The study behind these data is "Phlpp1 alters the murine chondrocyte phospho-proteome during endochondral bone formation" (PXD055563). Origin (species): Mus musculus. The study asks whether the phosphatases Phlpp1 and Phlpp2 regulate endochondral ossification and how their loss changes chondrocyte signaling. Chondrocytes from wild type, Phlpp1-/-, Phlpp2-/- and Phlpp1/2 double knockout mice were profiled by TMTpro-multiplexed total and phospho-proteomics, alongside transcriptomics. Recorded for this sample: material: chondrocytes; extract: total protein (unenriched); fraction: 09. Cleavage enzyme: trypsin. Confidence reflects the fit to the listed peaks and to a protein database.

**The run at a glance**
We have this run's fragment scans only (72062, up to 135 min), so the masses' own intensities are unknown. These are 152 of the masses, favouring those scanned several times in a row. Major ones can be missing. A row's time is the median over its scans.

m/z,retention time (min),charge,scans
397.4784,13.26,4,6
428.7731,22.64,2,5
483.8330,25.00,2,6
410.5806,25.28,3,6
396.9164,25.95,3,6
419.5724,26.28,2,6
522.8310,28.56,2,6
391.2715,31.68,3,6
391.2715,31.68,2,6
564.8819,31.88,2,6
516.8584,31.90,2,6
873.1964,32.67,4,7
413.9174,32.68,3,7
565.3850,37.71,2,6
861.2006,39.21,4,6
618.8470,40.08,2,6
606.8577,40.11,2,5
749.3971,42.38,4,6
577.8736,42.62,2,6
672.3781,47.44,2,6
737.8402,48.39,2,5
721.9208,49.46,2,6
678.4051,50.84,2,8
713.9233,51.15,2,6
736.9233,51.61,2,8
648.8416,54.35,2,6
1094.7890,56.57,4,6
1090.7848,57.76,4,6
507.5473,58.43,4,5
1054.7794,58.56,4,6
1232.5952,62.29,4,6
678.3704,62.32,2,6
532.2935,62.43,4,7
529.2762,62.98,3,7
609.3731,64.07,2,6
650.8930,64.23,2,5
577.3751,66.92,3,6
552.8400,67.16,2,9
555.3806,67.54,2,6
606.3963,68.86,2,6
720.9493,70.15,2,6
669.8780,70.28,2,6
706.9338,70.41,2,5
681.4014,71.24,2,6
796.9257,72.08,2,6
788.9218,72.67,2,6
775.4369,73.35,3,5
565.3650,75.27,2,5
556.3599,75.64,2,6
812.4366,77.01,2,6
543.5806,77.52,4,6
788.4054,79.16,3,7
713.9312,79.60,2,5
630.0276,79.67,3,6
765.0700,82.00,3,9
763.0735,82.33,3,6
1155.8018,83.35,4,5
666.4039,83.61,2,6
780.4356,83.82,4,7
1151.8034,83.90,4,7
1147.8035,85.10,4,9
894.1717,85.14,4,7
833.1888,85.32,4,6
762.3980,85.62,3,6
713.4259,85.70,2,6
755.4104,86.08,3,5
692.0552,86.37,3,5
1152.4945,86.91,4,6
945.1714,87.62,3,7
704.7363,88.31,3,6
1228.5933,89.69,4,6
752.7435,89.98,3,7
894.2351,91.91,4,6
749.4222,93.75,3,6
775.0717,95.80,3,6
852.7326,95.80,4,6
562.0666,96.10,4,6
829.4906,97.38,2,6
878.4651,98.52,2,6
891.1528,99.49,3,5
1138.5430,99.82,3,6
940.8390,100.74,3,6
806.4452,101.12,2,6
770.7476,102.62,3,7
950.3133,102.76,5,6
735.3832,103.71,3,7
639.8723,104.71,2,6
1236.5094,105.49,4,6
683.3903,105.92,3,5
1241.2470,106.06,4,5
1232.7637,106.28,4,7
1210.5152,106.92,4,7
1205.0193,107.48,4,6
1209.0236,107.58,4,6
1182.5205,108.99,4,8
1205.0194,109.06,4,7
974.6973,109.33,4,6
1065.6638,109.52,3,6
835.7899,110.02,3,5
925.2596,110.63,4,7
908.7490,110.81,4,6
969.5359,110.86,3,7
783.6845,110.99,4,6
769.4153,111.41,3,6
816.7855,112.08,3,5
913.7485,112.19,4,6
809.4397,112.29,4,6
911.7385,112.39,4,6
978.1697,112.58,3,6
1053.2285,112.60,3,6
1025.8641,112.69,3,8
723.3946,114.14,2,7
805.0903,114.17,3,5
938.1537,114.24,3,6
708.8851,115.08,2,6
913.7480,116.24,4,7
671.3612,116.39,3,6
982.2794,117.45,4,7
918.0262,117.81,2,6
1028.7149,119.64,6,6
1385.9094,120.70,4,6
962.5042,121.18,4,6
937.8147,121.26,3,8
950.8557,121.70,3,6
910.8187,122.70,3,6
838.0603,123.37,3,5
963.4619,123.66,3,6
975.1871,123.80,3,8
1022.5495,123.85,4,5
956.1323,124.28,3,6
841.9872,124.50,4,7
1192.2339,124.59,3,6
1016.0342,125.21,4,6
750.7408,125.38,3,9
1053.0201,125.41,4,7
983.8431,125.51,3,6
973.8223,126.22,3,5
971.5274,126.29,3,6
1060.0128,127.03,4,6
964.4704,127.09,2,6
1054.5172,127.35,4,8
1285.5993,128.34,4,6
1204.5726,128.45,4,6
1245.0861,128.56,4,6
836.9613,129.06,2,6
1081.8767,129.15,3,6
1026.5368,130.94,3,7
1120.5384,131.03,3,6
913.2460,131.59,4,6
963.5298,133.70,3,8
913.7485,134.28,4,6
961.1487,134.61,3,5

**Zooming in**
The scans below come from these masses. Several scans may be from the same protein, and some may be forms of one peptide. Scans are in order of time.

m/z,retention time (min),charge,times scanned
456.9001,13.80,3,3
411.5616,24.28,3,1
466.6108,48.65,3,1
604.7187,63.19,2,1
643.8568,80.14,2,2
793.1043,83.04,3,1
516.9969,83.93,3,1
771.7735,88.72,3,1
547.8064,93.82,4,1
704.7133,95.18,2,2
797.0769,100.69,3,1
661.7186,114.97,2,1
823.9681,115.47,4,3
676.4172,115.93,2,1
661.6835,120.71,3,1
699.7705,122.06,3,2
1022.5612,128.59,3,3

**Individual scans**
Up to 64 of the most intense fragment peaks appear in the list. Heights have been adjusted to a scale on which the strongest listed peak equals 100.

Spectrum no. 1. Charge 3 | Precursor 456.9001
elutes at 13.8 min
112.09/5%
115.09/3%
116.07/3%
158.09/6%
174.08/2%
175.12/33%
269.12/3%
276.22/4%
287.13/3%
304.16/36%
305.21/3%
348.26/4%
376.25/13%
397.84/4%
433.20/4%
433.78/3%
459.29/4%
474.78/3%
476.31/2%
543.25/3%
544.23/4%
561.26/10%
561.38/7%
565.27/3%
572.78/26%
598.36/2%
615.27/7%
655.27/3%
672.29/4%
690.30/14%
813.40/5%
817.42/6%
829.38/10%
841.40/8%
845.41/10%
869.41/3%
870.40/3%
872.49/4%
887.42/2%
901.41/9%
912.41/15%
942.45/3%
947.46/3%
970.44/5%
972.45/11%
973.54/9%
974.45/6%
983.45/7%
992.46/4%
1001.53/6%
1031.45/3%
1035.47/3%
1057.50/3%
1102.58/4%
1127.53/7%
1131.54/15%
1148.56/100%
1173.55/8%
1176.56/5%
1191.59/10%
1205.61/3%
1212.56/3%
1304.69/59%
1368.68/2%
Leading candidate: (tmtpro)-AM(ox)REQEER
Probability: 0.99
Protein: Pituitary tumor-transforming gene 1 protein-interacting protein (Pttg1ip, Q8R143)
Annotated peaks:
112.09/5% = imm R-NH3
115.09/3% = n/a
116.07/3% = n/a
158.09/6% = y1-NH3
174.08/2% = n/a
175.12/33% = y1
269.12/3% = n/a
276.22/4% = n/a
287.13/3% = y2-NH3
304.16/36% = y2
305.21/3% = intact tag
348.26/4% = a1
376.25/13% = b1
397.84/4% = n/a
433.20/4% = y3
433.78/3% = n/a
459.29/4% = b2-CH4SO
474.78/3% = n/a
476.31/2% = n/a
543.25/3% = y4-H2O
544.23/4% = y4-NH3
561.26/10% = y4
561.38/7% = n/a
565.27/3% = n/a
572.78/26% = n/a
598.36/2% = n/a
615.27/7% = n/a
655.27/3% = n/a
672.29/4% = y5-H2O
690.30/14% = y5
813.40/5% = n/a
817.42/6% = n/a
829.38/10% = y6-NH3
841.40/8% = n/a
845.41/10% = n/a
869.41/3% = n/a
870.40/3% = n/a
872.49/4% = b5-CH4SO
887.42/2% = n/a
901.41/9% = n/a
912.41/15% = n/a
942.45/3% = n/a
947.46/3% = n/a
970.44/5% = n/a
972.45/11% = n/a
973.54/9% = n/a
974.45/6% = n/a
983.45/7% = n/a
992.46/4% = n/a
1001.53/6% = b6-CH4SO
1031.45/3% = n/a
1035.47/3% = n/a
1057.50/3% = n/a
1102.58/4% = n/a
1127.53/7% = n/a
1131.54/15% = n/a
1148.56/100% = n/a
1173.55/8% = n/a
1176.56/5% = b7-H2O
1191.59/10% = n/a
1205.61/3% = n/a
1212.56/3% = n/a
1304.69/59% = n/a
1368.68/2% = precursor

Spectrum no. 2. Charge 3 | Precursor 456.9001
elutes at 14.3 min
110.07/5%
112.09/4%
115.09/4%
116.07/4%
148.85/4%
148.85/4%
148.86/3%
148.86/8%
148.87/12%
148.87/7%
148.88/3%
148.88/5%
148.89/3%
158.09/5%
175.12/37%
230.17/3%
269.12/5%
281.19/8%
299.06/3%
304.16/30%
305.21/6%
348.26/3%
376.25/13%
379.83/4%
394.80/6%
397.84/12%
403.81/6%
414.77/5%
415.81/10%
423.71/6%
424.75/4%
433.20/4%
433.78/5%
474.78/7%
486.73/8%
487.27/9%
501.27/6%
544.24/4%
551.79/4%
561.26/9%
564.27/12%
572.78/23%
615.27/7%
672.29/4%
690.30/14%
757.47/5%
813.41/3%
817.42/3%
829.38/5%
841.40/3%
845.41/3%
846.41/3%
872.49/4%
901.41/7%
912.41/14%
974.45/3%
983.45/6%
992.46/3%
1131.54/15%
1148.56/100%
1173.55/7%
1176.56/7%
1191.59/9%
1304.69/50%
The same precursor as scan 1. Shared peaks include scan 1's b1, y1, y2, y3, y4 and y5.
Leading candidate: (tmtpro)-AM(ox)REQEER
Probability: 0.99
Protein: Pituitary tumor-transforming gene 1 protein-interacting protein (Pttg1ip, Q8R143)
Annotated peaks:
110.07/5% = n/a
112.09/4% = imm R-NH3
115.09/4% = n/a
116.07/4% = n/a
148.85/4% = n/a
148.85/4% = n/a
148.86/3% = n/a
148.86/8% = n/a
148.87/12% = n/a
148.87/7% = n/a
148.88/3% = n/a
148.88/5% = n/a
148.89/3% = n/a
158.09/5% = y1-NH3
175.12/37% = y1
230.17/3% = n/a
269.12/5% = n/a
281.19/8% = n/a
299.06/3% = n/a
304.16/30% = y2
305.21/6% = intact tag
348.26/3% = a1
376.25/13% = b1
379.83/4% = n/a
394.80/6% = n/a
397.84/12% = n/a
403.81/6% = n/a
414.77/5% = n/a
415.81/10% = n/a
423.71/6% = y6^2+
424.75/4% = n/a
433.20/4% = y3
433.78/5% = n/a
474.78/7% = n/a
486.73/8% = n/a
487.27/9% = n/a
501.27/6% = n/a
544.24/4% = y4-NH3
551.79/4% = n/a
561.26/9% = y4
564.27/12% = n/a
572.78/23% = n/a
615.27/7% = n/a
672.29/4% = y5-H2O
690.30/14% = y5
757.47/5% = n/a
813.41/3% = n/a
817.42/3% = n/a
829.38/5% = y6-NH3
841.40/3% = n/a
845.41/3% = n/a
846.41/3% = y6
872.49/4% = b5-CH4SO
901.41/7% = n/a
912.41/14% = n/a
974.45/3% = n/a
983.45/6% = n/a
992.46/3% = n/a
1131.54/15% = n/a
1148.56/100% = n/a
1173.55/7% = n/a
1176.56/7% = b7-H2O
1191.59/9% = n/a
1304.69/50% = n/a

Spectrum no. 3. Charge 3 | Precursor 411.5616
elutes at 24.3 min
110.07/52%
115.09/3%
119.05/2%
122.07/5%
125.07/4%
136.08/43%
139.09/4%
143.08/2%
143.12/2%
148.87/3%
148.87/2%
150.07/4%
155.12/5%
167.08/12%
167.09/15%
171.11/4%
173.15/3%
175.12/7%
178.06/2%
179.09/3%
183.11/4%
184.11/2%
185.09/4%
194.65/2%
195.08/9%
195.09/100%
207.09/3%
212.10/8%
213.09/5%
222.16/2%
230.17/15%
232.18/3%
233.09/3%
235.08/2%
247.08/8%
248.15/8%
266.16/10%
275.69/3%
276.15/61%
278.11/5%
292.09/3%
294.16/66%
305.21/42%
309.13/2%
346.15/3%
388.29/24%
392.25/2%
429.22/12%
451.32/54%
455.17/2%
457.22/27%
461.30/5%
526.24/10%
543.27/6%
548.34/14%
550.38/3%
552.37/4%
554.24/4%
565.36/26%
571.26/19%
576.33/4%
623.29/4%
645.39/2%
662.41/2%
Leading candidate: HGVYNPNK(tmtpro)
Probability: 0.99
Protein: Malate dehydrogenase, mitochondrial (Mdh2, P08249)
Annotated peaks:
110.07/52% = imm H
115.09/3% = n/a
119.05/2% = n/a
122.07/5% = n/a
125.07/4% = n/a
136.08/43% = imm Y
139.09/4% = n/a
143.08/2% = n/a
143.12/2% = n/a
148.87/3% = n/a
148.87/2% = n/a
150.07/4% = n/a
155.12/5% = n/a
167.08/12% = n/a
167.09/15% = a2
171.11/4% = n/a
173.15/3% = n/a
175.12/7% = n/a
178.06/2% = n/a
179.09/3% = n/a
183.11/4% = n/a
184.11/2% = int. NP-CO
185.09/4% = n/a
194.65/2% = n/a
195.08/9% = n/a
195.09/100% = b2
207.09/3% = n/a
212.10/8% = int. NP
213.09/5% = n/a
222.16/2% = n/a
230.17/15% = n/a
232.18/3% = n/a
233.09/3% = n/a
235.08/2% = n/a
247.08/8% = n/a
248.15/8% = n/a
266.16/10% = a3
275.69/3% = n/a
276.15/61% = b3-H2O
278.11/5% = int. YN
292.09/3% = n/a
294.16/66% = b3
305.21/42% = intact tag
309.13/2% = n/a
346.15/3% = n/a
388.29/24% = n/a
392.25/2% = n/a
429.22/12% = a4
451.32/54% = y1
455.17/2% = n/a
457.22/27% = b4
461.30/5% = n/a
526.24/10% = n/a
543.27/6% = a5
548.34/14% = y2-NH3
550.38/3% = n/a
552.37/4% = n/a
554.24/4% = b5-NH3
565.36/26% = y2
571.26/19% = b5
576.33/4% = n/a
623.29/4% = n/a
645.39/2% = y3-NH3
662.41/2% = y3

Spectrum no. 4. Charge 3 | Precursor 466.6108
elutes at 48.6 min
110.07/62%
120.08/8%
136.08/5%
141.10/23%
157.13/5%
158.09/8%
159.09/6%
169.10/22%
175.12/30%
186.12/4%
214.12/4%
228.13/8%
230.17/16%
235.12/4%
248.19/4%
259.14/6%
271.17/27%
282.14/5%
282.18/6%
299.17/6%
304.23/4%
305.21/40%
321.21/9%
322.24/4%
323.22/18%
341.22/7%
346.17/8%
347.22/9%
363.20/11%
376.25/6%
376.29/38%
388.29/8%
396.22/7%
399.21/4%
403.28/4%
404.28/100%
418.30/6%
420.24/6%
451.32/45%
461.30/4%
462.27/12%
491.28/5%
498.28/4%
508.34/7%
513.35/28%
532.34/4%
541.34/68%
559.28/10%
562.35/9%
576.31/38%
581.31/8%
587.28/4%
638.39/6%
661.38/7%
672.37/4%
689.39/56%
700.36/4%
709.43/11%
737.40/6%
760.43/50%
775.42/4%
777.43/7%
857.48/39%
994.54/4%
Leading candidate: (tmtpro)-VHPALNVSTR
Probability: 0.99
Protein: Geranylgeranyl transferase type-1 subunit beta (Pggt1b, Q8BUY9)
Annotated peaks:
110.07/62% = imm H
120.08/8% = n/a
136.08/5% = n/a
141.10/23% = int. PA-CO
157.13/5% = n/a
158.09/8% = y1-NH3
159.09/6% = n/a
169.10/22% = int. PA
175.12/30% = y1
186.12/4% = int. NV-CO
214.12/4% = int. NV
228.13/8% = int. LN
230.17/16% = n/a
235.12/4% = int. HP
248.19/4% = n/a
259.14/6% = y2-NH3
271.17/27% = b2^2+
282.14/5% = n/a
282.18/6% = int. PAL
299.17/6% = int. ALN
304.23/4% = n/a
305.21/40% = intact tag
321.21/9% = n/a
322.24/4% = n/a
323.22/18% = n/a
341.22/7% = n/a
346.17/8% = y3-NH3
347.22/9% = n/a
363.20/11% = y3
376.25/6% = n/a
376.29/38% = a1
388.29/8% = n/a
396.22/7% = int. PALN
399.21/4% = n/a
403.28/4% = n/a
404.28/100% = b1
418.30/6% = n/a
420.24/6% = y8-H2O^2+
451.32/45% = n/a
461.30/4% = n/a
462.27/12% = y4
491.28/5% = n/a
498.28/4% = n/a
508.34/7% = n/a
513.35/28% = a2
532.34/4% = n/a
541.34/68% = b2
559.28/10% = y5-NH3
562.35/9% = n/a
576.31/38% = y5
581.31/8% = n/a
587.28/4% = n/a
638.39/6% = b3
661.38/7% = n/a
672.37/4% = y6-NH3
689.39/56% = y6
700.36/4% = n/a
709.43/11% = b4
737.40/6% = n/a
760.43/50% = y7
775.42/4% = n/a
777.43/7% = n/a
857.48/39% = y8
994.54/4% = y9

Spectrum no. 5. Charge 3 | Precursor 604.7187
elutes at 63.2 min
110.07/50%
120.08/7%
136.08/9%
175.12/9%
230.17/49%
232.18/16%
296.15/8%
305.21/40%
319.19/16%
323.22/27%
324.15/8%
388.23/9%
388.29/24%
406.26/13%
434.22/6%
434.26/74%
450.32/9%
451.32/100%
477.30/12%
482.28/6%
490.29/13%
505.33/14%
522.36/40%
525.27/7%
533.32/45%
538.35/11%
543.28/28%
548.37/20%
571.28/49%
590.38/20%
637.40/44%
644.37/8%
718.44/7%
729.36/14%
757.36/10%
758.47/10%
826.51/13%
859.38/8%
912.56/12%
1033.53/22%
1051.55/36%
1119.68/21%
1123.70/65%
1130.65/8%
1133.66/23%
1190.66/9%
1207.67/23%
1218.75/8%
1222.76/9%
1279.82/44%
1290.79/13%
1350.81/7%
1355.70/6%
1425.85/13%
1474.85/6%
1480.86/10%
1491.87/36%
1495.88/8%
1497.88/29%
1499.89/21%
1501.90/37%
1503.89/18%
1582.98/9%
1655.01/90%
Leading candidate: (tmtpro)-EVPLK(tmtpro)DAK(tmtpro)
Probability: 0.99
Protein: Ras-related protein Rab-31 (Rab31, Q921E2)
Annotated peaks:
110.07/50% = n/a
120.08/7% = n/a
136.08/9% = n/a
175.12/9% = n/a
230.17/49% = n/a
232.18/16% = n/a
296.15/8% = n/a
305.21/40% = intact tag
319.19/16% = y3^2+
323.22/27% = n/a
324.15/8% = n/a
388.23/9% = n/a
388.29/24% = n/a
406.26/13% = a1
434.22/6% = n/a
434.26/74% = b1
450.32/9% = n/a
451.32/100% = y1
477.30/12% = n/a
482.28/6% = n/a
490.29/13% = n/a
505.33/14% = a2
522.36/40% = y2
525.27/7% = n/a
533.32/45% = b2
538.35/11% = n/a
543.28/28% = n/a
548.37/20% = n/a
571.28/49% = n/a
590.38/20% = n/a
637.40/44% = n/a
644.37/8% = n/a
718.44/7% = n/a
729.36/14% = n/a
757.36/10% = n/a
758.47/10% = int. PLK(tmtpro)D
826.51/13% = n/a
859.38/8% = n/a
912.56/12% = n/a
1033.53/22% = n/a
1051.55/36% = n/a
1119.68/21% = n/a
1123.70/65% = n/a
1130.65/8% = n/a
1133.66/23% = n/a
1190.66/9% = n/a
1207.67/23% = n/a
1218.75/8% = n/a
1222.76/9% = n/a
1279.82/44% = y6
1290.79/13% = b6
1350.81/7% = n/a
1355.70/6% = n/a
1425.85/13% = n/a
1474.85/6% = n/a
1480.86/10% = n/a
1491.87/36% = n/a
1495.88/8% = n/a
1497.88/29% = n/a
1499.89/21% = n/a
1501.90/37% = n/a
1503.89/18% = n/a
1582.98/9% = n/a
1655.01/90% = n/a

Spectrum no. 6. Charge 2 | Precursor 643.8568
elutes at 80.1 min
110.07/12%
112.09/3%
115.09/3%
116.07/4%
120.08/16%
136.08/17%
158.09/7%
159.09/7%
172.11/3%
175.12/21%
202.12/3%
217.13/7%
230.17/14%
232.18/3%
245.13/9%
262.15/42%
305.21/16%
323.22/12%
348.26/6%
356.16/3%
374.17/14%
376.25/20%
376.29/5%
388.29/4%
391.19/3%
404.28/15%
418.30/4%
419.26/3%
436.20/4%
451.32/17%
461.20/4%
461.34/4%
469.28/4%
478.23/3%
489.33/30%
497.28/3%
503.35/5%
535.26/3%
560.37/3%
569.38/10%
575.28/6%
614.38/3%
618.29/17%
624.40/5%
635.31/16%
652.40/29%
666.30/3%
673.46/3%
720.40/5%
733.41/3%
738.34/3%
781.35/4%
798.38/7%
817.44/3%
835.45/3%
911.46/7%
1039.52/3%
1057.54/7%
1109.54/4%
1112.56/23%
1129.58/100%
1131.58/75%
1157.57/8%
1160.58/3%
Leading candidate: (tmtpro)-ALYPFESR
Probability: 0.99
Protein: Intersectin-1 (Itsn1, Q9Z0R4)
Annotated peaks:
110.07/12% = n/a
112.09/3% = imm R-NH3
115.09/3% = n/a
116.07/4% = n/a
120.08/16% = imm F
136.08/17% = imm Y
158.09/7% = y1-NH3
159.09/7% = n/a
172.11/3% = n/a
175.12/21% = y1
202.12/3% = n/a
217.13/7% = n/a
230.17/14% = n/a
232.18/3% = n/a
245.13/9% = y2-NH3
262.15/42% = y2
305.21/16% = intact tag
323.22/12% = n/a
348.26/6% = a1
356.16/3% = n/a
374.17/14% = y3-NH3
376.25/20% = b1
376.29/5% = n/a
388.29/4% = n/a
391.19/3% = y3
404.28/15% = n/a
418.30/4% = n/a
419.26/3% = n/a
436.20/4% = n/a
451.32/17% = n/a
461.20/4% = int. PFES
461.34/4% = a2
469.28/4% = n/a
478.23/3% = n/a
489.33/30% = b2
497.28/3% = n/a
503.35/5% = n/a
535.26/3% = n/a
560.37/3% = n/a
569.38/10% = n/a
575.28/6% = n/a
614.38/3% = n/a
618.29/17% = y5-NH3
624.40/5% = a3
635.31/16% = y5
652.40/29% = b3
666.30/3% = n/a
673.46/3% = n/a
720.40/5% = n/a
733.41/3% = n/a
738.34/3% = n/a
781.35/4% = y6-NH3
798.38/7% = y6
817.44/3% = n/a
835.45/3% = n/a
911.46/7% = y7
1039.52/3% = n/a
1057.54/7% = n/a
1109.54/4% = n/a
1112.56/23% = n/a
1129.58/100% = n/a
1131.58/75% = n/a
1157.57/8% = n/a
1160.58/3% = n/a

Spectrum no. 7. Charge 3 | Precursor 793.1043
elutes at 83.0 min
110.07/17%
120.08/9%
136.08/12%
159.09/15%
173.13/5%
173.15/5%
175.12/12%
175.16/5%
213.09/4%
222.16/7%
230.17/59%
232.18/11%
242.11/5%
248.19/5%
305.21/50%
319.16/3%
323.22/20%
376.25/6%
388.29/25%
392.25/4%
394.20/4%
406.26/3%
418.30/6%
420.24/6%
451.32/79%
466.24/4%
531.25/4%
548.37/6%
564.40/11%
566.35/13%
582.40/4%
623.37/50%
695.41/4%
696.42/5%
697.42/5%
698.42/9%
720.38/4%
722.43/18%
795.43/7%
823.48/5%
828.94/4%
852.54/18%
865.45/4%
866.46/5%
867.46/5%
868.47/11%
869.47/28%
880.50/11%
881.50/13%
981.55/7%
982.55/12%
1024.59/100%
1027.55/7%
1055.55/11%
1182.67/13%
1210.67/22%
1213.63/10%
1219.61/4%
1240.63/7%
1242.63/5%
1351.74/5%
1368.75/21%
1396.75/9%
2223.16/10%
Leading candidate: (tmtpro)-K(tmtpro)DGDWWTGTVGDK(tmtpro)
Probability: 0.98
Protein: Intersectin-1 (Itsn1, Q9Z0R4)
Annotated peaks:
110.07/17% = n/a
120.08/9% = n/a
136.08/12% = n/a
159.09/15% = imm W
173.13/5% = n/a
173.15/5% = n/a
175.12/12% = n/a
175.16/5% = n/a
213.09/4% = n/a
222.16/7% = n/a
230.17/59% = n/a
232.18/11% = n/a
242.11/5% = n/a
248.19/5% = n/a
305.21/50% = intact tag
319.16/3% = n/a
323.22/20% = n/a
376.25/6% = n/a
388.29/25% = n/a
392.25/4% = n/a
394.20/4% = n/a
406.26/3% = n/a
418.30/6% = n/a
420.24/6% = n/a
451.32/79% = y1
466.24/4% = n/a
531.25/4% = n/a
548.37/6% = n/a
564.40/11% = n/a
566.35/13% = y2
582.40/4% = n/a
623.37/50% = y3
695.41/4% = n/a
696.42/5% = n/a
697.42/5% = n/a
698.42/9% = n/a
720.38/4% = n/a
722.43/18% = y4
795.43/7% = n/a
823.48/5% = y5
828.94/4% = n/a
852.54/18% = b2
865.45/4% = n/a
866.46/5% = n/a
867.46/5% = n/a
868.47/11% = n/a
869.47/28% = n/a
880.50/11% = y6
881.50/13% = n/a
981.55/7% = y7
982.55/12% = n/a
1024.59/100% = b4
1027.55/7% = n/a
1055.55/11% = n/a
1182.67/13% = a5
1210.67/22% = b5
1213.63/10% = n/a
1219.61/4% = n/a
1240.63/7% = n/a
1242.63/5% = n/a
1351.74/5% = n/a
1368.75/21% = a6
1396.75/9% = b6
2223.16/10% = n/a

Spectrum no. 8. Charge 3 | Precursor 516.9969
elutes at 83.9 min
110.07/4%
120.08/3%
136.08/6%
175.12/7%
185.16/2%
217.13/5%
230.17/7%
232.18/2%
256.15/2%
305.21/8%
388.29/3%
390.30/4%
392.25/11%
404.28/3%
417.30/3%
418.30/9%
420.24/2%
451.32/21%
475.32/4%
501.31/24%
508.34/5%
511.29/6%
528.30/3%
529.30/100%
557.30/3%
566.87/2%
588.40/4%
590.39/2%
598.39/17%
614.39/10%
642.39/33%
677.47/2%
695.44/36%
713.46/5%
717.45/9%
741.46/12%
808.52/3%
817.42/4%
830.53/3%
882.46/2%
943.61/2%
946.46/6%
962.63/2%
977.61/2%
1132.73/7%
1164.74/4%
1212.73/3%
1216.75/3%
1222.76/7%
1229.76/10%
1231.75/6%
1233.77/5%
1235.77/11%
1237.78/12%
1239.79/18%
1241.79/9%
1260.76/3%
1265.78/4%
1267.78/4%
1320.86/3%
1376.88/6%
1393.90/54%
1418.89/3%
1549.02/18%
Leading candidate: (tmtpro)-SHIVIPFK(tmtpro)
Probability: 0.99
Protein: Amyloid beta precursor like protein 2 (Aplp2, Q06335)
Annotated peaks:
110.07/4% = imm H
120.08/3% = imm F
136.08/6% = n/a
175.12/7% = n/a
185.16/2% = n/a
217.13/5% = n/a
230.17/7% = n/a
232.18/2% = n/a
256.15/2% = b2-H2O^2+
305.21/8% = intact tag
388.29/3% = n/a
390.30/4% = n/a
392.25/11% = b1
404.28/3% = n/a
417.30/3% = n/a
418.30/9% = n/a
420.24/2% = n/a
451.32/21% = y1
475.32/4% = n/a
501.31/24% = a2
508.34/5% = n/a
511.29/6% = b2-H2O
528.30/3% = n/a
529.30/100% = b2
557.30/3% = n/a
566.87/2% = n/a
588.40/4% = n/a
590.39/2% = n/a
598.39/17% = y2
614.39/10% = a3
642.39/33% = b3
677.47/2% = n/a
695.44/36% = y3
713.46/5% = a4
717.45/9% = n/a
741.46/12% = b4
808.52/3% = y4
817.42/4% = n/a
830.53/3% = n/a
882.46/2% = n/a
943.61/2% = n/a
946.46/6% = n/a
962.63/2% = n/a
977.61/2% = n/a
1132.73/7% = n/a
1164.74/4% = n/a
1212.73/3% = n/a
1216.75/3% = n/a
1222.76/7% = n/a
1229.76/10% = n/a
1231.75/6% = n/a
1233.77/5% = n/a
1235.77/11% = n/a
1237.78/12% = n/a
1239.79/18% = n/a
1241.79/9% = n/a
1260.76/3% = n/a
1265.78/4% = n/a
1267.78/4% = n/a
1320.86/3% = n/a
1376.88/6% = n/a
1393.90/54% = n/a
1418.89/3% = n/a
1549.02/18% = n/a

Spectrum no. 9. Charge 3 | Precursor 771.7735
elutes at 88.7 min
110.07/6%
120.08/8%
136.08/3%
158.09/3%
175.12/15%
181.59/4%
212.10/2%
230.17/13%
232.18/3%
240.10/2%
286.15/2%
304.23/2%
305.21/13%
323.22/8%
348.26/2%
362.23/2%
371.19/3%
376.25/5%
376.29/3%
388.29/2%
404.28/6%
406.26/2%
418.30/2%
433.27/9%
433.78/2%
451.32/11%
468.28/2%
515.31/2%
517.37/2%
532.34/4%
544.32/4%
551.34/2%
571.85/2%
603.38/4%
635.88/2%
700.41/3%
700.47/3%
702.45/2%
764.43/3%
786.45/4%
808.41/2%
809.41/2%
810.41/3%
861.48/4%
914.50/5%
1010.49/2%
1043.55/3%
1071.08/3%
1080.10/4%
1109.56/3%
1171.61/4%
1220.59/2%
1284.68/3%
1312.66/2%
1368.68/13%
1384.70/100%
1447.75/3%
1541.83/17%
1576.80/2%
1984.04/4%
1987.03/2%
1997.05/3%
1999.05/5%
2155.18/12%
Leading candidate: (tmtpro)-K(tmtpro)EYLQEQLEQLQR
Probability: 0.99
Protein: NF-kappa-B essential modulator (Ikbkg, O88522)
Annotated peaks:
110.07/6% = n/a
120.08/8% = n/a
136.08/3% = imm Y
158.09/3% = y1-NH3
175.12/15% = y1
181.59/4% = n/a
212.10/2% = n/a
230.17/13% = n/a
232.18/3% = n/a
240.10/2% = n/a
286.15/2% = y2-NH3
304.23/2% = n/a
305.21/13% = intact tag
323.22/8% = n/a
348.26/2% = n/a
362.23/2% = n/a
371.19/3% = n/a
376.25/5% = n/a
376.29/3% = n/a
388.29/2% = n/a
404.28/6% = n/a
406.26/2% = n/a
418.30/2% = n/a
433.27/9% = n/a
433.78/2% = b2^2+
451.32/11% = n/a
468.28/2% = n/a
515.31/2% = b3^2+
517.37/2% = n/a
532.34/4% = n/a
544.32/4% = y4
551.34/2% = n/a
571.85/2% = b4^2+
603.38/4% = n/a
635.88/2% = b5^2+
700.41/3% = b6^2+
700.47/3% = n/a
702.45/2% = n/a
764.43/3% = b7^2+
786.45/4% = y6
808.41/2% = n/a
809.41/2% = n/a
810.41/3% = n/a
861.48/4% = n/a
914.50/5% = y7
1010.49/2% = n/a
1043.55/3% = y8
1071.08/3% = n/a
1080.10/4% = n/a
1109.56/3% = n/a
1171.61/4% = y9
1220.59/2% = n/a
1284.68/3% = y10
1312.66/2% = n/a
1368.68/13% = n/a
1384.70/100% = n/a
1447.75/3% = y11
1541.83/17% = n/a
1576.80/2% = y12
1984.04/4% = n/a
1987.03/2% = n/a
1997.05/3% = n/a
1999.05/5% = n/a
2155.18/12% = n/a

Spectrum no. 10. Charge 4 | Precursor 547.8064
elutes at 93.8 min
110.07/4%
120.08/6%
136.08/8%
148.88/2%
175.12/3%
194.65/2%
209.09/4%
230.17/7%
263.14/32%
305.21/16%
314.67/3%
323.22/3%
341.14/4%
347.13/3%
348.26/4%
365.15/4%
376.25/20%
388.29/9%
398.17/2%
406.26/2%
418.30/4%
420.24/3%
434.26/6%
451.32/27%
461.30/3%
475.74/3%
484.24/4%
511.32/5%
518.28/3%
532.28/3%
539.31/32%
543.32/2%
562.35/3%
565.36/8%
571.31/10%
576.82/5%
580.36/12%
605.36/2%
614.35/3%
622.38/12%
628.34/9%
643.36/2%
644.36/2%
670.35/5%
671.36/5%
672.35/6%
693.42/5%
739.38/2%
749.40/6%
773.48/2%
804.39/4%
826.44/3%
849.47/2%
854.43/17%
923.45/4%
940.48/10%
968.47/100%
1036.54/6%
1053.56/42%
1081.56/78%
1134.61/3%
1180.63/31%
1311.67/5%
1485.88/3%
Leading candidate: (tmtpro)-EHGPENIVMAIAGNK(tmtpro)
Probability: 0.99
Protein: Ras-related protein Rab-31 (Rab31, Q921E2)
Annotated peaks:
110.07/4% = imm H
120.08/6% = n/a
136.08/8% = n/a
148.88/2% = n/a
175.12/3% = n/a
194.65/2% = n/a
209.09/4% = n/a
230.17/7% = n/a
263.14/32% = n/a
305.21/16% = intact tag
314.67/3% = b3^2+
323.22/3% = n/a
341.14/4% = int. PEN
347.13/3% = n/a
348.26/4% = n/a
365.15/4% = n/a
376.25/20% = n/a
388.29/9% = n/a
398.17/2% = int. GPEN
406.26/2% = a1
418.30/4% = n/a
420.24/3% = n/a
434.26/6% = b1
451.32/27% = y1
461.30/3% = n/a
475.74/3% = b6-H2O^2+
484.24/4% = n/a
511.32/5% = n/a
518.28/3% = n/a
532.28/3% = b7-H2O^2+
539.31/32% = n/a
543.32/2% = a2
562.35/3% = n/a
565.36/8% = y2
571.31/10% = b2
576.82/5% = n/a
580.36/12% = n/a
605.36/2% = y3-NH3
614.35/3% = n/a
622.38/12% = y3
628.34/9% = b3
643.36/2% = n/a
644.36/2% = n/a
670.35/5% = n/a
671.36/5% = n/a
672.35/6% = n/a
693.42/5% = y4
739.38/2% = n/a
749.40/6% = n/a
773.48/2% = n/a
804.39/4% = n/a
826.44/3% = a5
849.47/2% = n/a
854.43/17% = b5
923.45/4% = n/a
940.48/10% = a6
968.47/100% = b6
1036.54/6% = n/a
1053.56/42% = a7
1081.56/78% = b7
1134.61/3% = n/a
1180.63/31% = b8
1311.67/5% = b9
1485.88/3% = n/a

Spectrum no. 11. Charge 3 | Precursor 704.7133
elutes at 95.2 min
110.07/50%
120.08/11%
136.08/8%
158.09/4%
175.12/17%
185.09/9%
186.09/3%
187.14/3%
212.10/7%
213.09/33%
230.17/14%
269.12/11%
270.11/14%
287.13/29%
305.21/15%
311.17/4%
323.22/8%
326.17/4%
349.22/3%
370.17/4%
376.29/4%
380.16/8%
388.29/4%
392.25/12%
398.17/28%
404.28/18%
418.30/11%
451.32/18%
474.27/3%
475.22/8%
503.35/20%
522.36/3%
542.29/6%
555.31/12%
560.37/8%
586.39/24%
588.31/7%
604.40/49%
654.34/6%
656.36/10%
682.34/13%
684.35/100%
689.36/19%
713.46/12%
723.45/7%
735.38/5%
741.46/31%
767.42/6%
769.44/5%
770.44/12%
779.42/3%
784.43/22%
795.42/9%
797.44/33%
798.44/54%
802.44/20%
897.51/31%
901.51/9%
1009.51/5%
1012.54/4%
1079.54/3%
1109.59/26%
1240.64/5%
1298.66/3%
Leading candidate: (tmtpro)-VVTHMMPDLPNVGLER
Probability: 0.98
Protein: Elongator complex protein 3 (Elp3, Q9CZX0)
Annotated peaks:
110.07/50% = imm H
120.08/11% = n/a
136.08/8% = n/a
158.09/4% = y1-NH3
175.12/17% = y1
185.09/9% = n/a
186.09/3% = n/a
187.14/3% = n/a
212.10/7% = n/a
213.09/33% = n/a
230.17/14% = n/a
269.12/11% = n/a
270.11/14% = n/a
287.13/29% = y2-NH3
305.21/15% = intact tag
311.17/4% = int. PNV
323.22/8% = n/a
326.17/4% = int. PDL
349.22/3% = n/a
370.17/4% = n/a
376.29/4% = a1
380.16/8% = n/a
388.29/4% = n/a
392.25/12% = n/a
398.17/28% = n/a
404.28/18% = b1
418.30/11% = n/a
451.32/18% = n/a
474.27/3% = y4
475.22/8% = n/a
503.35/20% = b2
522.36/3% = n/a
542.29/6% = n/a
555.31/12% = n/a
560.37/8% = n/a
586.39/24% = b3-H2O
588.31/7% = n/a
604.40/49% = b3
654.34/6% = n/a
656.36/10% = n/a
682.34/13% = n/a
684.35/100% = n/a
689.36/19% = n/a
713.46/12% = a4
723.45/7% = b4-H2O
735.38/5% = n/a
741.46/31% = b4
767.42/6% = n/a
769.44/5% = n/a
770.44/12% = n/a
779.42/3% = n/a
784.43/22% = y7
795.42/9% = n/a
797.44/33% = n/a
798.44/54% = n/a
802.44/20% = n/a
897.51/31% = y8
901.51/9% = n/a
1009.51/5% = n/a
1012.54/4% = y9
1079.54/3% = n/a
1109.59/26% = y10
1240.64/5% = y11
1298.66/3% = n/a

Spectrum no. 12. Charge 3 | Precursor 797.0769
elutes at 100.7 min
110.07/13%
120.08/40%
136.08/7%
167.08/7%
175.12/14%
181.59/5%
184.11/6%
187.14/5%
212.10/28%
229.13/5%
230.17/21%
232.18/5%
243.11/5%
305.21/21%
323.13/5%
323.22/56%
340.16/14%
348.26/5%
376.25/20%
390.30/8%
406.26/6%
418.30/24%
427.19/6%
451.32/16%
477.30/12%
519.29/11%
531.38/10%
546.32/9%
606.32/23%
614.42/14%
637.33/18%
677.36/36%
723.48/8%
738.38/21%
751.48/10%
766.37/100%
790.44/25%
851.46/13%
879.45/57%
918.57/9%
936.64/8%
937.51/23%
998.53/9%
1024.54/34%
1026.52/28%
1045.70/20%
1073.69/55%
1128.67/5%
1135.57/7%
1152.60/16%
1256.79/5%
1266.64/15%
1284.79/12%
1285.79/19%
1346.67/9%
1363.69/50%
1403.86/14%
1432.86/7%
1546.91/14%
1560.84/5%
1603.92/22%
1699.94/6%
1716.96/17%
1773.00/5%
Leading candidate: (tmtpro)-ATC(cam)ELFPNQSFLASGSSIR
Probability: 0.99
Protein: Septin-10 (Septin10, Q8C650)
Annotated peaks:
110.07/13% = n/a
120.08/40% = imm F
136.08/7% = n/a
167.08/7% = n/a
175.12/14% = y1
181.59/5% = n/a
184.11/6% = int. PN-CO
187.14/5% = n/a
212.10/28% = int. PN
229.13/5% = n/a
230.17/21% = n/a
232.18/5% = n/a
243.11/5% = int. NQ
305.21/21% = intact tag
323.13/5% = n/a
323.22/56% = n/a
340.16/14% = int. PNQ
348.26/5% = a1
376.25/20% = b1
390.30/8% = n/a
406.26/6% = n/a
418.30/24% = n/a
427.19/6% = int. PNQS
451.32/16% = n/a
477.30/12% = b2
519.29/11% = y5
531.38/10% = n/a
546.32/9% = n/a
606.32/23% = y6
614.42/14% = n/a
637.33/18% = b3
677.36/36% = y7
723.48/8% = n/a
738.38/21% = a4
751.48/10% = n/a
766.37/100% = b4
790.44/25% = y8
851.46/13% = a5
879.45/57% = b5
918.57/9% = n/a
936.64/8% = n/a
937.51/23% = y9
998.53/9% = a6
1024.54/34% = y10
1026.52/28% = b6
1045.70/20% = n/a
1073.69/55% = n/a
1128.67/5% = n/a
1135.57/7% = y11-NH3
1152.60/16% = y11
1256.79/5% = n/a
1266.64/15% = y12
1284.79/12% = n/a
1285.79/19% = n/a
1346.67/9% = y13-NH3
1363.69/50% = y13
1403.86/14% = n/a
1432.86/7% = n/a
1546.91/14% = n/a
1560.84/5% = n/a
1603.92/22% = n/a
1699.94/6% = n/a
1716.96/17% = n/a
1773.00/5% = n/a

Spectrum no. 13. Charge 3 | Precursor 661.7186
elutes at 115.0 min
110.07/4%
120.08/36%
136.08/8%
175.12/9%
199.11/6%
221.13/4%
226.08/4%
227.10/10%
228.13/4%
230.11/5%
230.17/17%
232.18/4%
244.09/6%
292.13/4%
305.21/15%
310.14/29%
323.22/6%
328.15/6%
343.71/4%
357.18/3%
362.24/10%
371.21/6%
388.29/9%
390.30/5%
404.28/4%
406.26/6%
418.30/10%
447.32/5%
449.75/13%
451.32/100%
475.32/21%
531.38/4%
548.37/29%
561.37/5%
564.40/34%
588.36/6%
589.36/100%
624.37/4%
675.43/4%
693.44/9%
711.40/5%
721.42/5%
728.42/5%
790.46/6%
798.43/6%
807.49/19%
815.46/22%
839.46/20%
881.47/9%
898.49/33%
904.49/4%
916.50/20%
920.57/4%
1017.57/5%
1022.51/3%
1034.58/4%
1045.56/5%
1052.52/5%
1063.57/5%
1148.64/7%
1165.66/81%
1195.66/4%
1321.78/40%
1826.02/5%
Leading candidate: (tmtpro)-GINPETFLNEIK(tmtpro)
Probability: 0.99
Protein: Integrin alpha-11 (Itga11, P61622)
Annotated peaks:
110.07/4% = n/a
120.08/36% = imm F
136.08/8% = n/a
175.12/9% = n/a
199.11/6% = int. PE-CO
221.13/4% = n/a
226.08/4% = int. NE-H2O
227.10/10% = int. PE
228.13/4% = int. IN
230.11/5% = n/a
230.17/17% = n/a
232.18/4% = n/a
244.09/6% = int. NE
292.13/4% = n/a
305.21/15% = intact tag
310.14/29% = int. PET-H2O
323.22/6% = n/a
328.15/6% = int. PET
343.71/4% = n/a
357.18/3% = int. LNE
362.24/10% = b1
371.21/6% = n/a
388.29/9% = n/a
390.30/5% = n/a
404.28/4% = n/a
406.26/6% = n/a
418.30/10% = n/a
447.32/5% = a2
449.75/13% = n/a
451.32/100% = y1
475.32/21% = b2
531.38/4% = n/a
548.37/29% = n/a
561.37/5% = a3
564.40/34% = y2
588.36/6% = n/a
589.36/100% = b3
624.37/4% = n/a
675.43/4% = y3-H2O
693.44/9% = y3
711.40/5% = n/a
721.42/5% = n/a
728.42/5% = n/a
790.46/6% = y4-NH3
798.43/6% = b5-NH3
807.49/19% = y4
815.46/22% = b5
839.46/20% = n/a
881.47/9% = n/a
898.49/33% = b6-H2O
904.49/4% = n/a
916.50/20% = b6
920.57/4% = y5
1017.57/5% = n/a
1022.51/3% = n/a
1034.58/4% = n/a
1045.56/5% = b7-H2O
1052.52/5% = n/a
1063.57/5% = b7
1148.64/7% = n/a
1165.66/81% = n/a
1195.66/4% = n/a
1321.78/40% = n/a
1826.02/5% = n/a

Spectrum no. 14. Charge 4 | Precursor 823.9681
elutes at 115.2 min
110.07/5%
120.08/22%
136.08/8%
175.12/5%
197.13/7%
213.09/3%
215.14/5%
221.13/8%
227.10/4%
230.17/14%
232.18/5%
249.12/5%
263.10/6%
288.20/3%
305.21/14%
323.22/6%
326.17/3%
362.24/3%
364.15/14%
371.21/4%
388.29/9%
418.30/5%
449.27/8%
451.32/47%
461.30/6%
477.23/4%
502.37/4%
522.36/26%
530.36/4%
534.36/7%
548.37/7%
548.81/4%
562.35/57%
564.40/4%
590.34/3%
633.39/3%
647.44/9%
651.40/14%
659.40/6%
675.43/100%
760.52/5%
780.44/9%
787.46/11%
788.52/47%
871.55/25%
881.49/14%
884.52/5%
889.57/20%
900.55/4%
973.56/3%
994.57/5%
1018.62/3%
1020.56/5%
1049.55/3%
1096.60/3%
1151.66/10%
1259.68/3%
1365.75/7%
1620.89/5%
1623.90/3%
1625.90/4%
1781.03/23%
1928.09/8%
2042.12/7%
Leading candidate: (tmtpro)-GSLIITFDVDFPK(tmtpro)EQLTEEAK(tmtpro)
Probability: 0.99
Protein: DnaJ homolog subfamily B member 11 (Dnajb11, Q99KV1)
Annotated peaks:
110.07/5% = n/a
120.08/22% = imm F
136.08/8% = n/a
175.12/5% = n/a
197.13/7% = int. IT-H2O
213.09/3% = n/a
215.14/5% = int. IT
221.13/8% = int. TF-CO
227.10/4% = n/a
230.17/14% = n/a
232.18/5% = n/a
249.12/5% = int. TF
263.10/6% = int. FD
288.20/3% = n/a
305.21/14% = intact tag
323.22/6% = n/a
326.17/3% = n/a
362.24/3% = b1
364.15/14% = int. TFD
371.21/4% = n/a
388.29/9% = n/a
418.30/5% = n/a
449.27/8% = b2
451.32/47% = y1
461.30/6% = n/a
477.23/4% = int. ITFD
502.37/4% = int. PK(tmtpro)-CO
522.36/26% = y2
530.36/4% = int. PK(tmtpro)
534.36/7% = a3
548.37/7% = n/a
548.81/4% = n/a
562.35/57% = b3
564.40/4% = n/a
590.34/3% = n/a
633.39/3% = y3-H2O
647.44/9% = a4
651.40/14% = y3
659.40/6% = int. PK(tmtpro)E
675.43/100% = b4
760.52/5% = a5
780.44/9% = y4
787.46/11% = int. PK(tmtpro)EQ
788.52/47% = b5
871.55/25% = b6-H2O
881.49/14% = y5
884.52/5% = n/a
889.57/20% = b6
900.55/4% = int. PK(tmtpro)EQL
973.56/3% = n/a
994.57/5% = y6
1018.62/3% = b7-H2O
1020.56/5% = n/a
1049.55/3% = n/a
1096.60/3% = n/a
1151.66/10% = b8
1259.68/3% = n/a
1365.75/7% = b10
1620.89/5% = n/a
1623.90/3% = n/a
1625.90/4% = n/a
1781.03/23% = y10
1928.09/8% = y11
2042.12/7% = n/a

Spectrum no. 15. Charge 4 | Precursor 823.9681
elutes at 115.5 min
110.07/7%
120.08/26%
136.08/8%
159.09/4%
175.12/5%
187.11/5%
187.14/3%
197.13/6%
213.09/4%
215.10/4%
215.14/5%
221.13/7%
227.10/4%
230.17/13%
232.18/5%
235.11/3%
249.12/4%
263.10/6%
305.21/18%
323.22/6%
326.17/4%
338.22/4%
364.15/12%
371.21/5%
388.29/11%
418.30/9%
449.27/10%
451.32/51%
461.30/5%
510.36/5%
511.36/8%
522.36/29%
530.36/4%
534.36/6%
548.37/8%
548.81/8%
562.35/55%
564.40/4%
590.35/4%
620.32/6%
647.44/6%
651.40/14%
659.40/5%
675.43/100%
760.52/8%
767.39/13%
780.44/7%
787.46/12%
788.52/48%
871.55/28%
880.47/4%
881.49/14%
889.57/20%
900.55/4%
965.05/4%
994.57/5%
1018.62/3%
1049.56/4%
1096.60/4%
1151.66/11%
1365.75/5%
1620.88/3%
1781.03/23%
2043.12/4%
The same precursor as scan 14 and at about the same time. Recurring here: that scan's b10, y1, y2, y3, y4, y5, y6 and y10.
Leading candidate: (tmtpro)-GSLIITFDVDFPK(tmtpro)EQLTEEAK(tmtpro)
Probability: 0.99
Protein: DnaJ homolog subfamily B member 11 (Dnajb11, Q99KV1)
Annotated peaks:
110.07/7% = n/a
120.08/26% = imm F
136.08/8% = n/a
159.09/4% = n/a
175.12/5% = n/a
187.11/5% = int. DV-CO
187.14/3% = int. IT-CO
197.13/6% = int. IT-H2O
213.09/4% = n/a
215.10/4% = int. DV
215.14/5% = int. IT
221.13/7% = int. TF-CO
227.10/4% = n/a
230.17/13% = n/a
232.18/5% = n/a
235.11/3% = int. FD-CO
249.12/4% = int. TF
263.10/6% = int. FD
305.21/18% = intact tag
323.22/6% = n/a
326.17/4% = n/a
338.22/4% = n/a
364.15/12% = int. TFD
371.21/5% = n/a
388.29/11% = n/a
418.30/9% = n/a
449.27/10% = b2
451.32/51% = y1
461.30/5% = n/a
510.36/5% = n/a
511.36/8% = n/a
522.36/29% = y2
530.36/4% = int. PK(tmtpro)
534.36/6% = a3
548.37/8% = n/a
548.81/8% = n/a
562.35/55% = b3
564.40/4% = n/a
590.35/4% = n/a
620.32/6% = n/a
647.44/6% = a4
651.40/14% = y3
659.40/5% = int. PK(tmtpro)E
675.43/100% = b4
760.52/8% = a5
767.39/13% = n/a
780.44/7% = y4
787.46/12% = int. PK(tmtpro)EQ
788.52/48% = b5
871.55/28% = b6-H2O
880.47/4% = n/a
881.49/14% = y5
889.57/20% = b6
900.55/4% = int. PK(tmtpro)EQL
965.05/4% = n/a
994.57/5% = y6
1018.62/3% = b7-H2O
1049.56/4% = n/a
1096.60/4% = n/a
1151.66/11% = b8
1365.75/5% = b10
1620.88/3% = n/a
1781.03/23% = y10
2043.12/4% = y12

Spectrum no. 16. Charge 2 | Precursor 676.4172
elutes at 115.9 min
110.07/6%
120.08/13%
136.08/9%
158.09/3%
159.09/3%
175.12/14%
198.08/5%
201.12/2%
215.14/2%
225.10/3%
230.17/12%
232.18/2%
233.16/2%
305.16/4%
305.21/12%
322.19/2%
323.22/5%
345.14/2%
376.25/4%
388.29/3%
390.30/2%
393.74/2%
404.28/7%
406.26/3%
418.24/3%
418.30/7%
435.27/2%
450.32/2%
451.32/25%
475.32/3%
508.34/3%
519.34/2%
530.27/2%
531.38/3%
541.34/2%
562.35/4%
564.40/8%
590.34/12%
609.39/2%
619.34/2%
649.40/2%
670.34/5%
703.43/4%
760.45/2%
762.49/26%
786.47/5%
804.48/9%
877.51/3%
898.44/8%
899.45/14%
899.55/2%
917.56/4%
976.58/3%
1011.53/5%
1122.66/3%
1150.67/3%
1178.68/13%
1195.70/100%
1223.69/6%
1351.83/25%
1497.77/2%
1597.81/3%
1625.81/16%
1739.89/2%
Leading candidate: (tmtpro)-AVDITLLFR
Probability: 0.99
Protein: Syntaxin-18 (Stx18, Q8VDS8)
Annotated peaks:
110.07/6% = n/a
120.08/13% = imm F
136.08/9% = n/a
158.09/3% = y1-NH3
159.09/3% = n/a
175.12/14% = y1
198.08/5% = n/a
201.12/2% = n/a
215.14/2% = n/a
225.10/3% = n/a
230.17/12% = n/a
232.18/2% = n/a
233.16/2% = n/a
305.16/4% = y2-NH3
305.21/12% = intact tag
322.19/2% = y2
323.22/5% = n/a
345.14/2% = n/a
376.25/4% = b1
388.29/3% = n/a
390.30/2% = n/a
393.74/2% = n/a
404.28/7% = n/a
406.26/3% = n/a
418.24/3% = y3-NH3
418.30/7% = n/a
435.27/2% = y3
450.32/2% = n/a
451.32/25% = n/a
475.32/3% = b2
508.34/3% = n/a
519.34/2% = n/a
530.27/2% = n/a
531.38/3% = n/a
541.34/2% = n/a
562.35/4% = a3
564.40/8% = n/a
590.34/12% = b3
609.39/2% = n/a
619.34/2% = n/a
649.40/2% = y5
670.34/5% = n/a
703.43/4% = b4
760.45/2% = n/a
762.49/26% = y6
786.47/5% = b5-H2O
804.48/9% = b5
877.51/3% = y7
898.44/8% = n/a
899.45/14% = n/a
899.55/2% = b6-H2O
917.56/4% = b6
976.58/3% = y8
1011.53/5% = n/a
1122.66/3% = n/a
1150.67/3% = n/a
1178.68/13% = n/a
1195.70/100% = n/a
1223.69/6% = n/a
1351.83/25% = precursor
1497.77/2% = n/a
1597.81/3% = n/a
1625.81/16% = n/a
1739.89/2% = n/a

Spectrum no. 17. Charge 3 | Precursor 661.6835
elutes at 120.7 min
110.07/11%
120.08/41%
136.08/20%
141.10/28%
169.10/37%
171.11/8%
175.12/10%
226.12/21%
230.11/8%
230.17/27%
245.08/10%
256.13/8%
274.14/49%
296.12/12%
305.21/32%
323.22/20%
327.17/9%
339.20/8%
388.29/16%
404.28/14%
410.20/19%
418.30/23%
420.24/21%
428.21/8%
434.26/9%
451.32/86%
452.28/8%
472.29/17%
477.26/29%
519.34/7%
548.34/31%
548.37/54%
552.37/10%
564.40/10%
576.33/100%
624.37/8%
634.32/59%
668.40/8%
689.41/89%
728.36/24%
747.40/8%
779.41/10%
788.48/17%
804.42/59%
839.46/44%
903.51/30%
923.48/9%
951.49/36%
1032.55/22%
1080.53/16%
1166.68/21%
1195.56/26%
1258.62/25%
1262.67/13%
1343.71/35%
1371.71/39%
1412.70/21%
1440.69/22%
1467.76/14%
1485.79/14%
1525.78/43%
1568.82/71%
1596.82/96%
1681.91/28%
Leading candidate: no confident match

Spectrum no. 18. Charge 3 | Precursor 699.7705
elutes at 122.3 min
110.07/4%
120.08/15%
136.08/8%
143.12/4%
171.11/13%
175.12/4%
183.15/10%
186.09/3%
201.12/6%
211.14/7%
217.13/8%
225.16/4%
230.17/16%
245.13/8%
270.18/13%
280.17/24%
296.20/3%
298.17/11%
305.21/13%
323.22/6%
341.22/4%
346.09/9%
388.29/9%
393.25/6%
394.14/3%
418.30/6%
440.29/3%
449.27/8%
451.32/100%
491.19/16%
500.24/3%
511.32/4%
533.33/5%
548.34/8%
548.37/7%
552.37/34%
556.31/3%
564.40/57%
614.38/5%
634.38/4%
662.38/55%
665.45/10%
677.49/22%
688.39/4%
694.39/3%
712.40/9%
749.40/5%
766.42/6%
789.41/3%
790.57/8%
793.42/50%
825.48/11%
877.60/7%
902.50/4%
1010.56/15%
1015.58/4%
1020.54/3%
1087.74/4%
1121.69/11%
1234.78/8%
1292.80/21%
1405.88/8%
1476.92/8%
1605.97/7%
Leading candidate: VAVLGASGGIGQPLSLLLK(tmtpro)
Probability: 0.99
Protein: Malate dehydrogenase, mitochondrial (Mdh2, P08249)
Annotated peaks:
110.07/4% = n/a
120.08/15% = n/a
136.08/8% = n/a
143.12/4% = a2
171.11/13% = b2
175.12/4% = n/a
183.15/10% = n/a
186.09/3% = n/a
201.12/6% = n/a
211.14/7% = n/a
217.13/8% = n/a
225.16/4% = n/a
230.17/16% = n/a
245.13/8% = n/a
270.18/13% = b3
280.17/24% = n/a
296.20/3% = n/a
298.17/11% = n/a
305.21/13% = intact tag
323.22/6% = n/a
341.22/4% = int. AVLG
346.09/9% = n/a
388.29/9% = n/a
393.25/6% = n/a
394.14/3% = n/a
418.30/6% = n/a
440.29/3% = b5
449.27/8% = n/a
451.32/100% = y1
491.19/16% = n/a
500.24/3% = n/a
511.32/4% = b6
533.33/5% = n/a
548.34/8% = n/a
548.37/7% = n/a
552.37/34% = n/a
556.31/3% = n/a
564.40/57% = y2
614.38/5% = n/a
634.38/4% = n/a
662.38/55% = n/a
665.45/10% = n/a
677.49/22% = y3
688.39/4% = n/a
694.39/3% = b9-H2O
712.40/9% = b9
749.40/5% = n/a
766.42/6% = n/a
789.41/3% = n/a
790.57/8% = y4
793.42/50% = n/a
825.48/11% = b10
877.60/7% = y5
902.50/4% = n/a
1010.56/15% = b12
1015.58/4% = n/a
1020.54/3% = n/a
1087.74/4% = y7
1121.69/11% = n/a
1234.78/8% = n/a
1292.80/21% = n/a
1405.88/8% = n/a
1476.92/8% = n/a
1605.97/7% = n/a

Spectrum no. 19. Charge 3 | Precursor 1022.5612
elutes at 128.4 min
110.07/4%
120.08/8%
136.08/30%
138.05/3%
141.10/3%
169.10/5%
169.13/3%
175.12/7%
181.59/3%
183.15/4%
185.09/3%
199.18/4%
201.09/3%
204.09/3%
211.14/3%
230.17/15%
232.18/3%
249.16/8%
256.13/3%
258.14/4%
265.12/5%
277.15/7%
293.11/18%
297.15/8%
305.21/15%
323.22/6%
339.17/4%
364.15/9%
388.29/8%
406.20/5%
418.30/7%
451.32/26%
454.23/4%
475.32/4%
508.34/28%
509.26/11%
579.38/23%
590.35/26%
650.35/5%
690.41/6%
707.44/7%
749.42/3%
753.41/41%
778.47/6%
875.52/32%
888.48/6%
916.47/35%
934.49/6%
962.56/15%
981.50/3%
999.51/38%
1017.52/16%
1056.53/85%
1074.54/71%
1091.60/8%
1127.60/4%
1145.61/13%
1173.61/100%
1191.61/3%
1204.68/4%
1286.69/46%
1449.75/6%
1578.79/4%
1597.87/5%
Leading candidate: (tmtpro)-GLDYYTGVIYEAVLLESPAQAGK(tmtpro)
Probability: 0.98
Protein: Histidine--tRNA ligase, mitochondrial (Hars2, Q99KK9)
Annotated peaks:
110.07/4% = n/a
120.08/8% = n/a
136.08/30% = imm Y
138.05/3% = n/a
141.10/3% = int. PA-CO
169.10/5% = int. PA
169.13/3% = n/a
175.12/7% = n/a
181.59/3% = n/a
183.15/4% = n/a
185.09/3% = int. SP
199.18/4% = n/a
201.09/3% = int. EA
204.09/3% = n/a
211.14/3% = n/a
230.17/15% = n/a
232.18/3% = n/a
249.16/8% = int. IY-CO
256.13/3% = int. SPA
258.14/4% = int. TGV
265.12/5% = int. YT
277.15/7% = int. IY
293.11/18% = int. YE
297.15/8% = int. PAQ
305.21/15% = intact tag
323.22/6% = n/a
339.17/4% = n/a
364.15/9% = int. YEA
388.29/8% = n/a
406.20/5% = int. IYE
418.30/7% = n/a
451.32/26% = y1
454.23/4% = n/a
475.32/4% = b2
508.34/28% = y2
509.26/11% = n/a
579.38/23% = y3
590.35/26% = b3
650.35/5% = n/a
690.41/6% = y4-NH3
707.44/7% = y4
749.42/3% = n/a
753.41/41% = b4
778.47/6% = y5
875.52/32% = y6
888.48/6% = a5
916.47/35% = b5
934.49/6% = n/a
962.56/15% = y7
981.50/3% = n/a
999.51/38% = b6-H2O
1017.52/16% = b6
1056.53/85% = b7-H2O
1074.54/71% = b7
1091.60/8% = y8
1127.60/4% = n/a
1145.61/13% = a8
1173.61/100% = b8
1191.61/3% = n/a
1204.68/4% = y9
1286.69/46% = b9
1449.75/6% = b10
1578.79/4% = b11
1597.87/5% = n/a

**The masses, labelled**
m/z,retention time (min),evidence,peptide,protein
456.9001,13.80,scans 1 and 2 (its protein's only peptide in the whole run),(tmtpro)-AM(ox)REQEER,Pttg1ip (rests on one peptide)
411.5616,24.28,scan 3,HGVYNPNK(tmtpro),Mdh2
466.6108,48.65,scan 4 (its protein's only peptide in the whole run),(tmtpro)-VHPALNVSTR,Pggt1b (rests on one peptide)
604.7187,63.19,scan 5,(tmtpro)-EVPLK(tmtpro)DAK(tmtpro),Rab31
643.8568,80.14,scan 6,(tmtpro)-ALYPFESR,Itsn1
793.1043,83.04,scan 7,(tmtpro)-K(tmtpro)DGDWWTGTVGDK(tmtpro),Itsn1
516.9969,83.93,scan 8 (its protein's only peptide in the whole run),(tmtpro)-SHIVIPFK(tmtpro),Aplp2 (rests on one peptide)
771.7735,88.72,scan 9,(tmtpro)-K(tmtpro)EYLQEQLEQLQR,Ikbkg
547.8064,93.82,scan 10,(tmtpro)-EHGPENIVMAIAGNK(tmtpro),Rab31
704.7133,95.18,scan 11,(tmtpro)-VVTHMMPDLPNVGLER,Elp3
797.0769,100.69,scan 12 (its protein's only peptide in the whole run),(tmtpro)-ATC(cam)ELFPNQSFLASGSSIR,Septin10 (rests on one peptide)
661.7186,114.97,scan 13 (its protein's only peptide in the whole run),(tmtpro)-GINPETFLNEIK(tmtpro),Itga11 (rests on one peptide)
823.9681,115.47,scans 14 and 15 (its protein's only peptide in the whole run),(tmtpro)-GSLIITFDVDFPK(tmtpro)EQLTEEAK(tmtpro),Dnajb11 (rests on one peptide)
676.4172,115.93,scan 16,(tmtpro)-AVDITLLFR,Stx18
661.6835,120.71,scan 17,unassigned,-
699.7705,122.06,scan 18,VAVLGASGGIGQPLSLLLK(tmtpro),Mdh2
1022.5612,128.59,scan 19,(tmtpro)-GLDYYTGVIYEAVLLESPAQAGK(tmtpro),Hars2

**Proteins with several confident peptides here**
- Scans 3 and 18: 2 peptides of Malate dehydrogenase, mitochondrial (Mdh2, P08249). These scans cover residues 27-45 and 158-165 of its 338 residues.
- Scans 5 and 10: 2 peptides of Ras-related protein Rab-31 (Rab31, Q921E2). These scans cover residues 106-120 and 128-135 of its 195 residues.
- Scans 6 and 7: 2 peptides of Intersectin-1 (Itsn1, Q9Z0R4). These scans cover residues 745-752 and 1027-1039 of its 1714 residues.